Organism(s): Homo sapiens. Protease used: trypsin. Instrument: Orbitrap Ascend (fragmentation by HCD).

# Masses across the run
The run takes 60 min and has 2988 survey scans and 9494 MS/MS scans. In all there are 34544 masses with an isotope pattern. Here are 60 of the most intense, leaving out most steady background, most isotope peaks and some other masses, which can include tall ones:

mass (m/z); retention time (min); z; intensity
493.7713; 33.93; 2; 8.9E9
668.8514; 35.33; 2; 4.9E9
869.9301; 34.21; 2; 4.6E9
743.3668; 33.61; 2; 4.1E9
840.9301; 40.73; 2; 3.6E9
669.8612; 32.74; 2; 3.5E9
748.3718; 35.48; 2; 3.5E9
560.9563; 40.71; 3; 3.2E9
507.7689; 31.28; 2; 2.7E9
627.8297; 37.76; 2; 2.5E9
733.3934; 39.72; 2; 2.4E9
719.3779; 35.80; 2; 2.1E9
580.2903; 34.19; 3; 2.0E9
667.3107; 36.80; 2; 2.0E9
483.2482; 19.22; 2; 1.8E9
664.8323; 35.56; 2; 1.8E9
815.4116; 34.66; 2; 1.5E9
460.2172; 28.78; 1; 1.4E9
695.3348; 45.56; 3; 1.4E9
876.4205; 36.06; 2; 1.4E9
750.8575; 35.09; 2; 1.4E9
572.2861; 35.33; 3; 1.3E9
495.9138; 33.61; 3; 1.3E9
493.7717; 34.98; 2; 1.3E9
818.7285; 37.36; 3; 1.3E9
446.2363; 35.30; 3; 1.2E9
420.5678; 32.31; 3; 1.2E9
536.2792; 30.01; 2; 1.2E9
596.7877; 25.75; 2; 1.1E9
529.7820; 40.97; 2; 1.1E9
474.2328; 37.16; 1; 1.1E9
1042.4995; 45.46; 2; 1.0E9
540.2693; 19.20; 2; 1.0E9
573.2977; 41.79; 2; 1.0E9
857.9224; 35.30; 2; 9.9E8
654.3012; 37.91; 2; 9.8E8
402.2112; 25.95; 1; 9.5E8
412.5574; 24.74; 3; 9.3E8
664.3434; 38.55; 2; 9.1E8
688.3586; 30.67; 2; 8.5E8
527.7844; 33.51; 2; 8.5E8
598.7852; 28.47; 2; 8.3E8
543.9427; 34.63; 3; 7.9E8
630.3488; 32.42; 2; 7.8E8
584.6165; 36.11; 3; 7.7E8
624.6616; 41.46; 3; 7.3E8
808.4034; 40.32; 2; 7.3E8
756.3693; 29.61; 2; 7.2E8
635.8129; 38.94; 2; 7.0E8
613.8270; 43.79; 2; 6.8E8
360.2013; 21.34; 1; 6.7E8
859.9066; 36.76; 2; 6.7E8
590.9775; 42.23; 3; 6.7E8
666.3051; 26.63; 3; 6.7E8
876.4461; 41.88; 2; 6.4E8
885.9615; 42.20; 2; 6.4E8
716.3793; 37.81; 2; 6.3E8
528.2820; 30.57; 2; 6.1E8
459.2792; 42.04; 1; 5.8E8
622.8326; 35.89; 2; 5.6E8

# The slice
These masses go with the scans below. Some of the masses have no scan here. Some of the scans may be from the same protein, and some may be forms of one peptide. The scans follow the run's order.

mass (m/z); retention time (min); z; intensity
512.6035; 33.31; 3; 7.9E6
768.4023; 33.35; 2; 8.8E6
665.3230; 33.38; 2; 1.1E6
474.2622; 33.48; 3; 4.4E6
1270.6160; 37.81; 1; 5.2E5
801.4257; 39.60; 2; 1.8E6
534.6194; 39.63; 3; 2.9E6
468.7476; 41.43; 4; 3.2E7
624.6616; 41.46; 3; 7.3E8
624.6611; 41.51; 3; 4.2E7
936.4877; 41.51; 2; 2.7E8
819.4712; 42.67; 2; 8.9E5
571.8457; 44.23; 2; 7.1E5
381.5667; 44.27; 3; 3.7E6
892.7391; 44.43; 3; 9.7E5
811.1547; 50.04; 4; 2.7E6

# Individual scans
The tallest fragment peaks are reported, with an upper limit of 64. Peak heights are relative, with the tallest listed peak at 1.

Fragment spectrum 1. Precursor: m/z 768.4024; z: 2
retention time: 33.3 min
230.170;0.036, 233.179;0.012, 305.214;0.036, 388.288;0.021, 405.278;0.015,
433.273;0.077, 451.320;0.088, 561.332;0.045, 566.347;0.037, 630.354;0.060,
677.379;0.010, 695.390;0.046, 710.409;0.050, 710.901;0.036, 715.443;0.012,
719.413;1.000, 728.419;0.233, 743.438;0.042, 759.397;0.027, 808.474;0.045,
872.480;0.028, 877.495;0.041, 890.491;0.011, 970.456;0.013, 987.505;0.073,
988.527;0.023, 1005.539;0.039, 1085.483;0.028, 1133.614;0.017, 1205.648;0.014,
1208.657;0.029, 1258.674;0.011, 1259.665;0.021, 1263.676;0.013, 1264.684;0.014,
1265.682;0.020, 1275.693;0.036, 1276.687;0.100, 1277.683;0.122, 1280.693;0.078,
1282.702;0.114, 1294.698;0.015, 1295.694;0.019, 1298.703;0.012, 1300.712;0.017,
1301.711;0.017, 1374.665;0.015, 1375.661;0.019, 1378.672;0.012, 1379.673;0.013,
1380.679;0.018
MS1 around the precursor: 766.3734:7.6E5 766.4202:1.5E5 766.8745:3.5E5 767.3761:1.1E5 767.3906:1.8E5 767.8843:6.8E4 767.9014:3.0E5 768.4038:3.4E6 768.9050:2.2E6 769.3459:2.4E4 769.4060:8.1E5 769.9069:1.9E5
Candidate sequences:
* (tmtpro)-QQS(ph)IEDK(tmtpro), 99%
Annotation:
451.320,y1
566.347,y2
695.390,y3
808.474,y4
433.273,b1
561.332,b2
970.456,b5
1085.483,b6
677.379,y3-18
877.495,y5-98
630.354,b3-98
743.438,b4-98
872.480,b5-98
987.505,b6-98
405.278,a1
719.413,precursor-98(2+)
759.397,precursor-18(2+)
305.214,tag ion

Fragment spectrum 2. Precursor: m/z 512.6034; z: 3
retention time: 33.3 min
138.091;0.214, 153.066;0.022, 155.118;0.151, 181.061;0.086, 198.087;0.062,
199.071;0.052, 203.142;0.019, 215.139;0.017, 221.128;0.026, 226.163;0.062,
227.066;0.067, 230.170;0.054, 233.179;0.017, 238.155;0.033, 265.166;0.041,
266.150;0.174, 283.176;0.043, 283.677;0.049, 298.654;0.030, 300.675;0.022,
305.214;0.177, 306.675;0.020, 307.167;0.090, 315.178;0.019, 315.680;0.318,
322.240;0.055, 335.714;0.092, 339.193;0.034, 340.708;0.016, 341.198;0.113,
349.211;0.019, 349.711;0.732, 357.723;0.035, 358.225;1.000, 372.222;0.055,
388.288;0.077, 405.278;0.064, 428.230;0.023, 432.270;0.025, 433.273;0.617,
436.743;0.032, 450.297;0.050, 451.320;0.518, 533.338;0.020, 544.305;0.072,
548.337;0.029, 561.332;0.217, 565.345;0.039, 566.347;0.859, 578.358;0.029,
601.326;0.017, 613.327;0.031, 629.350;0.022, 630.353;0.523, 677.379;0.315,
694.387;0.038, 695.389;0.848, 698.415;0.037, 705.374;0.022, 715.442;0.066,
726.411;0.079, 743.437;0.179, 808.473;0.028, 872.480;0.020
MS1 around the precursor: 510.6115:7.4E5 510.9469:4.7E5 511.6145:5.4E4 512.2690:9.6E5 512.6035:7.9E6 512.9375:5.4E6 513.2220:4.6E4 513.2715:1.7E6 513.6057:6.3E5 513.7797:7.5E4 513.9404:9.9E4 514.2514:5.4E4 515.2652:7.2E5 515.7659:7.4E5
The same neutral mass as scan 1, in a different charge state and at about the same time. Recurring here: scan 1's b1, b2, y1, y2, y3 and y4.
Candidate sequences:
* (tmtpro)-QQS(ph)IEDK(tmtpro), 99%
Annotation:
451.320,y1
226.163,y1(2+)
566.347,y2
283.677,y2(2+)
695.389,y3
808.473,y4
433.273,b1
561.332,b2
548.337,y2-18
677.379,y3-18
339.193,y3-18(2+)
544.305,b2-17
630.353,b3-98
743.437,b4-98
872.480,b5-98
405.278,a1
533.338,a2
305.214,tag ion

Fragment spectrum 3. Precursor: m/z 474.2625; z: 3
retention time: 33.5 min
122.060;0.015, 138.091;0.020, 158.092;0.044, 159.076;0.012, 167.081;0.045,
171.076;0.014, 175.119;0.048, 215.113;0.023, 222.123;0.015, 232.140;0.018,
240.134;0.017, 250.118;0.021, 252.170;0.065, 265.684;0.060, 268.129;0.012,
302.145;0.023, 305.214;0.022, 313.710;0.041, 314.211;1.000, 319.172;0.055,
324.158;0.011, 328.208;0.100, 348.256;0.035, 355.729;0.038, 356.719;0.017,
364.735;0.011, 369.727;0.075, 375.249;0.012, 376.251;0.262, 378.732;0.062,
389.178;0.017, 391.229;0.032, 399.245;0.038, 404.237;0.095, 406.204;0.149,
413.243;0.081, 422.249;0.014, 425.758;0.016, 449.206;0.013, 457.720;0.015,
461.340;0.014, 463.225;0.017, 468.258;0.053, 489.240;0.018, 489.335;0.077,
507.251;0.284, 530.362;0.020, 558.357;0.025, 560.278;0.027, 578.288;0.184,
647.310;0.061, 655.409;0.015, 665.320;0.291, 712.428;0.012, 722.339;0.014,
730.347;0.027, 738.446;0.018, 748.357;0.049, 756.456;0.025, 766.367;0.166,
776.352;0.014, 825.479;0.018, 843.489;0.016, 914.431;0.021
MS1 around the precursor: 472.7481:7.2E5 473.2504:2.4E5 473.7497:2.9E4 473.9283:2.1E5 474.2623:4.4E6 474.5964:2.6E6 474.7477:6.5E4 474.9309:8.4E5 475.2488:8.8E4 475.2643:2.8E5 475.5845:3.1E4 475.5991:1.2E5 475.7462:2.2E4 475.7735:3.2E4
Candidate sequences:
* (tmtpro)-AIS(-h2o)PTSATSSGR, 80%
* (tmtpro)-AISPT(-h2o)SATSSGR, 5%
Too few site-determining ions to place the modification firmly.
Annotation (first sequence):
175.119,y1
232.140,y2
319.172,y3
406.204,y4
507.251,y5
578.288,y6
665.320,y7
766.367,y8
376.251,b1
489.335,b2
558.357,b3
655.409,b4
756.456,b5
843.489,b6
158.092,y1-17
215.113,y2-17
302.145,y3-17
389.178,y4-17
489.240,y5-18
560.278,y6-18
647.310,y7-18
324.158,y7-18(2+)
748.357,y8-18
914.431,y10-18
457.720,y10-18(2+)
738.446,b5-18
825.479,b6-18
348.256,a1
461.340,a2
530.362,a3
468.258,precursor-18(3+)
159.076,int(SA)
167.081,int(S(-h2o)P)
250.118,int(S(-h2o)PT-18)
268.129,int(S(-h2o)PT)
305.214,tag ion

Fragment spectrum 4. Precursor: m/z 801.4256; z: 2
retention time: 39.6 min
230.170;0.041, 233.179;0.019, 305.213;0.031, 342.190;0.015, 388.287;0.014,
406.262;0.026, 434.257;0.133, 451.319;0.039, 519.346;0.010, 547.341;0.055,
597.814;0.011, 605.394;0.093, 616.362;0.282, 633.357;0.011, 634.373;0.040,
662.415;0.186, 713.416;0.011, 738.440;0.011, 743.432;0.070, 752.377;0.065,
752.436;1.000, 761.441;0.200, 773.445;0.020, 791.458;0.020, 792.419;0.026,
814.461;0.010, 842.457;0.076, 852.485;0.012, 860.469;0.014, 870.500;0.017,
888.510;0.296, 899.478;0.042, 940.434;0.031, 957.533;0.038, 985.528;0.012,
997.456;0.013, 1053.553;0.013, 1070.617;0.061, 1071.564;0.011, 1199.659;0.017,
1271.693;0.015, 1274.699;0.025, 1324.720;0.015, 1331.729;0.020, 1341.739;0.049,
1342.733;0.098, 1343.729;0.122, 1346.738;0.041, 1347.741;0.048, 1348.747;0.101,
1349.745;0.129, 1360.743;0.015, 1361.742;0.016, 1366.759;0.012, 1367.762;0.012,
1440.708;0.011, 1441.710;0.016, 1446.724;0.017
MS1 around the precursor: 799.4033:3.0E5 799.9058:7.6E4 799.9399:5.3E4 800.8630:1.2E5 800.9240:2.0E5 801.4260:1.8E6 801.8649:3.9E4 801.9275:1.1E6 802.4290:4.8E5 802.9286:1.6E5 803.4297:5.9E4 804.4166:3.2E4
Candidate sequences:
* (tmtpro)-ELS(ph)PEGPGK(tmtpro), 99%
Annotation:
451.319,y1
605.394,y3
662.415,y4
791.458,y5
888.510,y6
434.257,b1
547.341,b2
940.434,b5
997.456,b6
773.445,y5-18
870.500,y6-18
957.533,y7-98
1070.617,y8-98
616.362,b3-98
713.416,b4-98
842.457,b5-98
899.478,b6-98
1053.553,b8-98
406.262,a1
519.346,a2
752.436,precursor-98(2+)
792.419,precursor-18(2+)
305.213,tag ion

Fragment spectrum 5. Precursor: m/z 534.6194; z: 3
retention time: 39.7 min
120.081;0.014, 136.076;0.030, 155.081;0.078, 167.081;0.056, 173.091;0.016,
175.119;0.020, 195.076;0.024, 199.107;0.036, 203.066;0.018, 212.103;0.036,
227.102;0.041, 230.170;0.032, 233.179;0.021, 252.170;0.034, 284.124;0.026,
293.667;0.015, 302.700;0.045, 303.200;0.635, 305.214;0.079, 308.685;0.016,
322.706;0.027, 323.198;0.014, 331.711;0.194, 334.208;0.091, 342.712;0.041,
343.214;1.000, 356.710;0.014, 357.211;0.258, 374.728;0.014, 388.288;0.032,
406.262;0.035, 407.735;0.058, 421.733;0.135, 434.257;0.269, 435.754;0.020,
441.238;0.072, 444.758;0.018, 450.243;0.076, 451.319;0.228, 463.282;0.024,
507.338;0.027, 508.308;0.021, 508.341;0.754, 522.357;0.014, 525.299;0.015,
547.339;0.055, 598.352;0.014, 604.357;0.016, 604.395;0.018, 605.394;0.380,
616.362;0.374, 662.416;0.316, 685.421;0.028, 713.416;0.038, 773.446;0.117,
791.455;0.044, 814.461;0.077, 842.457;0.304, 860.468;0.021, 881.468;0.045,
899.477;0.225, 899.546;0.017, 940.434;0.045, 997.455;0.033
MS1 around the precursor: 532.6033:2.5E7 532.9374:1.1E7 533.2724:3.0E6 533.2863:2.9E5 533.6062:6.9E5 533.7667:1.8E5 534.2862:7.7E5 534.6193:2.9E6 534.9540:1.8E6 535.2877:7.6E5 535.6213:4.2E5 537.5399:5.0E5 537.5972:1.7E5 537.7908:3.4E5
The same neutral mass as scan 4, at another charge and at about the same time. Shared peaks include that scan's b1, b2, b5, b6, y1, y3, y4 and y5.
Candidate sequences:
* (tmtpro)-ELS(ph)PEGPGK(tmtpro), 99%
Annotation:
451.319,y1
508.341,y2
605.394,y3
303.200,y3(2+)
662.416,y4
331.711,y4(2+)
791.455,y5
444.758,y6(2+)
434.257,b1
547.339,b2
940.434,b5
997.455,b6
323.198,y4-17(2+)
773.446,y5-18
435.754,y6-18(2+)
616.362,b3-98
713.416,b4-98
842.457,b5-98
899.477,b6-98
406.262,a1
155.081,int(GP)
199.107,int(PE-28)
212.103,int(GPG)
227.102,int(PE)
284.124,int(PEG)
305.214,tag ion

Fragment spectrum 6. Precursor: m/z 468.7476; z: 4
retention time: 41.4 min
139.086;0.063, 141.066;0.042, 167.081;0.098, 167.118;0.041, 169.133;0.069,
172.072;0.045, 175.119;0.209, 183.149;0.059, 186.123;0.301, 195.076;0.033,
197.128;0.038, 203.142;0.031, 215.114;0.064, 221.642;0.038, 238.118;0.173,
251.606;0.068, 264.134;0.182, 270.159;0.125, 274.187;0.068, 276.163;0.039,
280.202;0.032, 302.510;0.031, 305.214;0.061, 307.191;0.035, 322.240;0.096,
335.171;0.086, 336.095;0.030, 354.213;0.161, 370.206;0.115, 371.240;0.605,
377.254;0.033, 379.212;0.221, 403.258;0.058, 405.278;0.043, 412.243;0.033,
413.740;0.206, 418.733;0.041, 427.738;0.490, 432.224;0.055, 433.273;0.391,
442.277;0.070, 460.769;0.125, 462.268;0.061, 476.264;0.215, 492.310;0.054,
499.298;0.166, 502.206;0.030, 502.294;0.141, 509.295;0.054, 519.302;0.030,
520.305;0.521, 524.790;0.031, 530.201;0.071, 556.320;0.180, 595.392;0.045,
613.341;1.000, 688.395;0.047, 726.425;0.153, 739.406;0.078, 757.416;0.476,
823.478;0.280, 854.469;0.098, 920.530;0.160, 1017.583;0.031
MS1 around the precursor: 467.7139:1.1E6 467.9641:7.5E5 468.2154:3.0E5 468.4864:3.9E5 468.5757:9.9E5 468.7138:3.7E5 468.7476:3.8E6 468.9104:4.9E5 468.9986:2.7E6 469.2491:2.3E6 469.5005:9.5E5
Candidate sequences:
* (tmtpro)-QSPAS(ph)PPPLGGGAPVR, 99%
Annotation:
175.119,y1
274.187,y2
371.240,y3
186.123,y3(2+)
442.277,y4
221.642,y4(2+)
499.298,y5
556.320,y6
613.341,y7
726.425,y8
823.478,y9
412.243,y9(2+)
920.530,y10
460.769,y10(2+)
1017.583,y11
509.295,y11(2+)
433.273,b1
520.305,b2
688.395,b4
354.213,y3-17
502.294,b2-18
757.416,b5-98
854.469,b6-98
405.278,a1
492.310,a2
169.133,int(PV-28)
172.072,int(GGG)
197.128,int(PV)
336.095,int(PAS(ph))
462.268,int(PPPLG)
530.201,int(PAS(ph)PP)
305.214,tag ion

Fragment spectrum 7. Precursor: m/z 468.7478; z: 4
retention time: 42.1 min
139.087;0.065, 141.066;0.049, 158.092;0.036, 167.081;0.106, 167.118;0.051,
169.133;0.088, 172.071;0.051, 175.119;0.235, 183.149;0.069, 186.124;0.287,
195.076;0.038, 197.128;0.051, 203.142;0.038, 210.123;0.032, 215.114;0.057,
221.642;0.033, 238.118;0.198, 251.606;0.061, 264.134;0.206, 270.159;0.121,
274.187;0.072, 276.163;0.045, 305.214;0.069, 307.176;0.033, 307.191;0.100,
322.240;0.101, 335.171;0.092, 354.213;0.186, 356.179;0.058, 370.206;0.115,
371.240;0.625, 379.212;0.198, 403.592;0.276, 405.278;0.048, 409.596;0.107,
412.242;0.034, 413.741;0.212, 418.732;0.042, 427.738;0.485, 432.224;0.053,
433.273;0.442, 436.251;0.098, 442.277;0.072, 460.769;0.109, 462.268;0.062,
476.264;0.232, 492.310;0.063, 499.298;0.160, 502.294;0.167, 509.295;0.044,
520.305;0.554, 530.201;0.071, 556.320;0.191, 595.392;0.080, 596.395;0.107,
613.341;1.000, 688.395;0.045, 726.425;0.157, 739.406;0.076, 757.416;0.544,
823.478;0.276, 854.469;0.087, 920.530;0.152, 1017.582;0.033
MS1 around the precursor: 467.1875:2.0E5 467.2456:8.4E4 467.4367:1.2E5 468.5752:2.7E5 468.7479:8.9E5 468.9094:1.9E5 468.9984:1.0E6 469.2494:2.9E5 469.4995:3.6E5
Same precursor as scan 6. Recurring here: scan 6's y7, y8, y9, y9(2+), y10, y10(2+), y11 and y11(2+).
Candidate sequences:
* (tmtpro)-QSPAS(ph)PPPLGGGAPVR, 99%
Annotation:
175.119,y1
274.187,y2
371.240,y3
186.124,y3(2+)
442.277,y4
221.642,y4(2+)
499.298,y5
556.320,y6
613.341,y7
307.176,y7(2+)
726.425,y8
823.478,y9
412.242,y9(2+)
920.530,y10
460.769,y10(2+)
1017.582,y11
509.295,y11(2+)
433.273,b1
520.305,b2
688.395,b4
158.092,y1-17
354.213,y3-17
502.294,b2-18
757.416,b5-98
854.469,b6-98
405.278,a1
492.310,a2
169.133,int(PV-28)
172.071,int(GGG)
197.128,int(PV)
462.268,int(PPPLG)
530.201,int(PAS(ph)PP)
305.214,tag ion

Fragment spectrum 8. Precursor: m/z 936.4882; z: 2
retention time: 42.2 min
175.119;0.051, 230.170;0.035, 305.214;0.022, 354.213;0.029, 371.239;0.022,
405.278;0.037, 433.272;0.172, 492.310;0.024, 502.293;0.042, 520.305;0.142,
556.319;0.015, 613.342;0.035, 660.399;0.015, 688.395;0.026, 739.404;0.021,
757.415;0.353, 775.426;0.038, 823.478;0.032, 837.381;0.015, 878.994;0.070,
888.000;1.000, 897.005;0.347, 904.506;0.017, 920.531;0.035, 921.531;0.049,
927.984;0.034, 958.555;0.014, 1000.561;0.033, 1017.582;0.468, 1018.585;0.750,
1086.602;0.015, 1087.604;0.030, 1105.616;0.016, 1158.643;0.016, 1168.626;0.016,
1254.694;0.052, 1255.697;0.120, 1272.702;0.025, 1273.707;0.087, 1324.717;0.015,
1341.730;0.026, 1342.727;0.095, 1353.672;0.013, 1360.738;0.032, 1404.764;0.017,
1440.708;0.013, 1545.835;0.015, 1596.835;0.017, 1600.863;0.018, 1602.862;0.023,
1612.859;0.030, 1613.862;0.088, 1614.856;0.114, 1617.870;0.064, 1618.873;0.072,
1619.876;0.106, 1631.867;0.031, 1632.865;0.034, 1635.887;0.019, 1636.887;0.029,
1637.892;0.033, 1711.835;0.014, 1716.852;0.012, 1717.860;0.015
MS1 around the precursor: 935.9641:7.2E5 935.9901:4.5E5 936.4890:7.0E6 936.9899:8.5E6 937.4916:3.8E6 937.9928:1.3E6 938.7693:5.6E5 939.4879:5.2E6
The same neutral mass as scan 7, in a different charge state and at about the same time. Recurring here: scan 7's b4, y1, y3, y6, y7, y9, y10 and y11.
Candidate sequences:
* (tmtpro)-QSPAS(ph)PPPLGGGAPVR, 99%
Annotation:
175.119,y1
371.239,y3
556.319,y6
613.342,y7
823.478,y9
920.531,y10
1017.582,y11
433.272,b1
520.305,b2
688.395,b4
354.213,y3-17
1000.561,y11-17
1086.602,y12-98
1254.694,y14-98
1341.730,y15-98
502.293,b2-18
757.415,b5-98
837.381,b5-18
405.278,a1
492.310,a2
660.399,a4
305.214,tag ion

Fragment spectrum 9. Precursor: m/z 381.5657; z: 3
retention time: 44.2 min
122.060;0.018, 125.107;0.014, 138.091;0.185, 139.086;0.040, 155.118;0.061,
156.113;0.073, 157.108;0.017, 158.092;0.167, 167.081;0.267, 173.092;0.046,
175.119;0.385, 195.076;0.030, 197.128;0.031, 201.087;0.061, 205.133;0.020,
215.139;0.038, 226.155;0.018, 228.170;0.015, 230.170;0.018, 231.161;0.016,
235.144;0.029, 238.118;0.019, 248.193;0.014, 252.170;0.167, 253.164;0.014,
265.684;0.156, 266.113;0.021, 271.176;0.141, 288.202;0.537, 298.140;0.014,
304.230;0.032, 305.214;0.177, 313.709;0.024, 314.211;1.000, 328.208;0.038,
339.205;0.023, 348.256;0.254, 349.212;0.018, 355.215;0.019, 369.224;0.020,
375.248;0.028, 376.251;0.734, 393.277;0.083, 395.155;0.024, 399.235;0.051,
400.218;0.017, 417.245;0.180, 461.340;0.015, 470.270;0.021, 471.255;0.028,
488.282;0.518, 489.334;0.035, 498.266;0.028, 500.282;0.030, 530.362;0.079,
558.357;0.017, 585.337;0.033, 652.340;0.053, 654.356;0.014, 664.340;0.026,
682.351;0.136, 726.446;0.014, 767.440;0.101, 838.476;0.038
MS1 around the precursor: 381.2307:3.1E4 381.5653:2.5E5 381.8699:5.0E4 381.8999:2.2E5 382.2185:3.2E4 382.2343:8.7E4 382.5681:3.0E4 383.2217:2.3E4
Candidate sequences:
* (tmtpro)-ALS(-h2o)PAELR, 90%
Annotation:
175.119,y1
288.202,y2
417.245,y3
488.282,y4
585.337,y5
654.356,y6
767.440,y7
376.251,b1
489.334,b2
558.357,b3
726.446,b5
157.108,y1-18
158.092,y1-17
271.176,y2-17
399.235,y3-18
400.218,y3-17
470.270,y4-18
471.255,y4-17
348.256,a1
461.340,a2
530.362,a3
139.086,int(S(-h2o)P-28)
167.081,int(S(-h2o)P)
173.092,int(AE-28)
201.087,int(AE)
238.118,int(S(-h2o)PA)
298.140,int(PAE)
305.214,tag ion

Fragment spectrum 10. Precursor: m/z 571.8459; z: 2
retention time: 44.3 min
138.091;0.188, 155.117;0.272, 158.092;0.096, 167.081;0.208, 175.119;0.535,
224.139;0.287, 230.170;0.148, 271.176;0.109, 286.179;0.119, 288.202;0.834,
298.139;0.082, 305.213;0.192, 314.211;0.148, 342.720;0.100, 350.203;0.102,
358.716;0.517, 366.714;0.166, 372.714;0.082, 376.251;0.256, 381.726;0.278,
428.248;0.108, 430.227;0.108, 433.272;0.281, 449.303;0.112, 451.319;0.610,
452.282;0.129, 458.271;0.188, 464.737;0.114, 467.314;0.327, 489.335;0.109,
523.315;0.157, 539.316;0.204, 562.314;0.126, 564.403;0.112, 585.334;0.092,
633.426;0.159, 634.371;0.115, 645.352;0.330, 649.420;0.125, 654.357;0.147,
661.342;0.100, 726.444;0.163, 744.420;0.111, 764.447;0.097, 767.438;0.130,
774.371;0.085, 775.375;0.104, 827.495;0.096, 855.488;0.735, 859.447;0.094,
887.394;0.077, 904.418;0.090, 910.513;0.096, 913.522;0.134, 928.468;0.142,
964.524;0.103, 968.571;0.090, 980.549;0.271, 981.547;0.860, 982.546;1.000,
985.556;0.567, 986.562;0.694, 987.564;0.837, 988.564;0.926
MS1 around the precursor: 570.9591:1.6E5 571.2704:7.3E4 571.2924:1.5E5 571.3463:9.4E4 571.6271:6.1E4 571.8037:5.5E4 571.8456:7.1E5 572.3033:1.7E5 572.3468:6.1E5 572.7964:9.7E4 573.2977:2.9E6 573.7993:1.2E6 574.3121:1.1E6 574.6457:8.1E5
The same neutral mass as scan 9, in a different charge state and at about the same time. Recurring here: scan 9's b1, b2, b5, y1, y2, y5, y6 and y7.
Candidate sequences:
* (tmtpro)-ALS(-h2o)PAELR, 90%
Annotation:
175.119,y1
288.202,y2
585.334,y5
654.357,y6
767.438,y7
376.251,b1
489.335,b2
726.444,b5
855.488,b6
968.571,b7
158.092,y1-17
271.176,y2-17
827.495,a6
298.139,int(PAE)
305.213,tag ion

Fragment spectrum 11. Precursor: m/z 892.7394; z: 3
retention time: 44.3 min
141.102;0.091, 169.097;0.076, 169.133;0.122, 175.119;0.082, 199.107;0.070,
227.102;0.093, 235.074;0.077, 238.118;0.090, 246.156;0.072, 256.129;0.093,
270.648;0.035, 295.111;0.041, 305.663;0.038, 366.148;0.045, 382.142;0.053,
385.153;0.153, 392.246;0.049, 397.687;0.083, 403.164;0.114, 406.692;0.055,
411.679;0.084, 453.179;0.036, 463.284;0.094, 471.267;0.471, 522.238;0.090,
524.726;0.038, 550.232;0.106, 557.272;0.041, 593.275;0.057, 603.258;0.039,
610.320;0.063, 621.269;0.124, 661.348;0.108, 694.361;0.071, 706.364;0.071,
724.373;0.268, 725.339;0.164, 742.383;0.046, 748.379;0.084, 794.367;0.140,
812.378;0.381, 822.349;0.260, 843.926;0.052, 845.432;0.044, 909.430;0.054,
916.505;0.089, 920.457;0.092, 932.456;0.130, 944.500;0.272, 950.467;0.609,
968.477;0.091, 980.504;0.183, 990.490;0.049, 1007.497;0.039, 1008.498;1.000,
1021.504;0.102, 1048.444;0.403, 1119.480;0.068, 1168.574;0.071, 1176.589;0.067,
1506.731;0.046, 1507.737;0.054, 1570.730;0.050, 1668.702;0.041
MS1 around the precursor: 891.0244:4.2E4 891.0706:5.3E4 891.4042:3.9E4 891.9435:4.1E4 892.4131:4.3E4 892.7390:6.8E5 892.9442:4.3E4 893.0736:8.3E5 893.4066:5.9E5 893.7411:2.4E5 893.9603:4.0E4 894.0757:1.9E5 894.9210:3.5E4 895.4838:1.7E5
Candidate sequences:
* (tmtpro)-SAM(ox)DSPVPASM(ox)FAPEPSS(ph)PGAAR, 95%
* (tmtpro)-SAM(ox)DSPVPASM(ox)FAPEPS(ph)SPGAAR, 5%
Too few site-determining ions to place the modification firmly.
Annotation (first sequence):
175.119,y1
246.156,y2
471.267,y5
822.349,y8
411.679,y8(2+)
1048.444,y10
524.726,y10(2+)
1119.480,y11
1668.702,y16
392.246,b1
463.284,b2
610.320,b3
725.339,b4
812.378,b5
909.430,b6
1008.498,b7
1176.589,b9
270.648,y6-98(2+)
724.373,y8-98
403.164,y8-17(2+)
950.467,y10-98
1021.504,y11-98
1168.574,y12-98
1570.730,y16-98
661.348,b4-64
748.379,b5-64
794.367,b5-18
845.432,b6-64
944.500,b7-64
990.490,b7-18
980.504,a7
141.102,int(PA-28)
169.097,int(PA)
199.107,int(PE-28)
227.102,int(PE)
235.074,int(SM(ox))
238.118,int(PAS-18)
256.129,int(PAS)
295.111,int(M(ox)F)
366.148,int(M(ox)FA)
382.142,int(SM(ox)F)
453.179,int(ASM(ox)F)
550.232,int(PASM(ox)F)
621.269,int(PASM(ox)FA)

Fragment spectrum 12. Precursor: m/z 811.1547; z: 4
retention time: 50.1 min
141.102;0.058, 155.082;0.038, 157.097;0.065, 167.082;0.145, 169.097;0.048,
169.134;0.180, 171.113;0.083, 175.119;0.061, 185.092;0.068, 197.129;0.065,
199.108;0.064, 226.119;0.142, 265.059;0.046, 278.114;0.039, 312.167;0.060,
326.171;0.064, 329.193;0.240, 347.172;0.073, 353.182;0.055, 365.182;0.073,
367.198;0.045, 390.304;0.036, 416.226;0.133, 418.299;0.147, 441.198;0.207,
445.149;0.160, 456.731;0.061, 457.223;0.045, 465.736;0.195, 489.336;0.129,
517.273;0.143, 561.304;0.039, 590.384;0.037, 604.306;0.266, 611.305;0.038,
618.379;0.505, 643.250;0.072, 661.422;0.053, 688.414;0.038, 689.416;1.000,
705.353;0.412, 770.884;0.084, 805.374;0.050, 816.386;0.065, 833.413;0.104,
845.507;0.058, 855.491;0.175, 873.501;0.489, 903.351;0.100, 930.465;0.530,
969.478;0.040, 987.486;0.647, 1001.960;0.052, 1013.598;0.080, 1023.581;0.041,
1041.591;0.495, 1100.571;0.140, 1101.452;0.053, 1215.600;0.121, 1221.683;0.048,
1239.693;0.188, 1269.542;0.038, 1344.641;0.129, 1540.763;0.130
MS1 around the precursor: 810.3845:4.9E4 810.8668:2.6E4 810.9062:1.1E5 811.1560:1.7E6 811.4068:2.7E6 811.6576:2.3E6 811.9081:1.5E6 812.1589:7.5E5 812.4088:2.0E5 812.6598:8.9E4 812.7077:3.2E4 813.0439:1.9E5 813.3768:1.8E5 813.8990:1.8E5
Candidate sequences:
* (tmtpro)-LAEAPSPAPTPS(ph)PTPVEDLGPQTSTSPGR, 60%
* (tmtpro)-LAEAPSPAPTPSPT(ph)PVEDLGPQTSTSPGR, 35%
Too few site-determining ions to place the modification firmly.
Annotation (first sequence):
175.119,y1
329.193,y3
416.226,y4
517.273,y5
604.306,y6
705.353,y7
353.182,y7(2+)
833.413,y8
930.465,y9
465.736,y9(2+)
987.486,y10
1100.571,y11
1215.600,y12
1344.641,y13
1540.763,y15
770.884,y15(2+)
1001.960,y19(2+)
418.299,b1
489.336,b2
618.379,b3
689.416,b4
873.501,b6
1041.591,b8
1239.693,b10
312.167,y3-17
816.386,y8-17
456.731,y9-18(2+)
457.223,y9-17(2+)
969.478,y10-18
855.491,b6-18
1023.581,b8-18
1221.683,b10-18
390.304,a1
590.384,a3
661.422,a4
845.507,a6
1013.598,a8
141.102,int(AP-28)
155.082,int(GP)
157.097,int(PS-28)
167.082,int(PS-18)
169.097,int(AP)
169.134,int(PV-28)
171.113,int(LG)
185.092,int(PS)
197.129,int(PV)
199.108,int(PT)
226.119,int(PQ)
265.059,int(PS(ph))
326.171,int(PVE)
367.198,int(PAPT)
441.198,int(PVED)
611.305,int(PVEDLG)

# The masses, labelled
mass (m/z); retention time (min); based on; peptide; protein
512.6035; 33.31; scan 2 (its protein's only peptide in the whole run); (tmtpro)-QQS(ph)IEDK(tmtpro); PRRC2B (rests on one peptide)
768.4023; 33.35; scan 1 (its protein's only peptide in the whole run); (tmtpro)-QQS(ph)IEDK(tmtpro); PRRC2B (rests on one peptide)
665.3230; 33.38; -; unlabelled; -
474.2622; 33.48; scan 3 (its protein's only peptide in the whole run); (tmtpro)-AIS(-h2o)PTSATSSGR (site uncertain); MYO5A (rests on one peptide)
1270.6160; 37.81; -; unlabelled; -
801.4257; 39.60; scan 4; (tmtpro)-ELS(ph)PEGPGK(tmtpro); SCRIB
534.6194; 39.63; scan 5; (tmtpro)-ELS(ph)PEGPGK(tmtpro); SCRIB
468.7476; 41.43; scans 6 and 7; (tmtpro)-QSPAS(ph)PPPLGGGAPVR; SCRIB
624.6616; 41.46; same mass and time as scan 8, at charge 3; (tmtpro)-QSPAS(ph)PPPLGGGAPVR; SCRIB
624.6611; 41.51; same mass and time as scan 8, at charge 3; (tmtpro)-QSPAS(ph)PPPLGGGAPVR; SCRIB
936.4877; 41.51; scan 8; (tmtpro)-QSPAS(ph)PPPLGGGAPVR; SCRIB
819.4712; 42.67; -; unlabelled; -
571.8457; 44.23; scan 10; (tmtpro)-ALS(-h2o)PAELR; SCRIB
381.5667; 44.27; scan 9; (tmtpro)-ALS(-h2o)PAELR; SCRIB
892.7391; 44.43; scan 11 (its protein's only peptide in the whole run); (tmtpro)-SAM(ox)DSPVPASM(ox)FAPEPSS(ph)PGAAR (site uncertain); GTPBP1 (rests on one peptide)
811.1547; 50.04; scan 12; (tmtpro)-LAEAPSPAPTPS(ph)PTPVEDLGPQTSTSPGR (site uncertain); SCRIB

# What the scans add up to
- Scans 4, 5, 6, 7, 8, 9, 10 and 12: 4 peptides of Protein scribble homolog (SCRIB, Q14160). These scans cover residues 1230-1238, 1444-1459, 1484-1491 and 1536-1564 of its 1655 residues.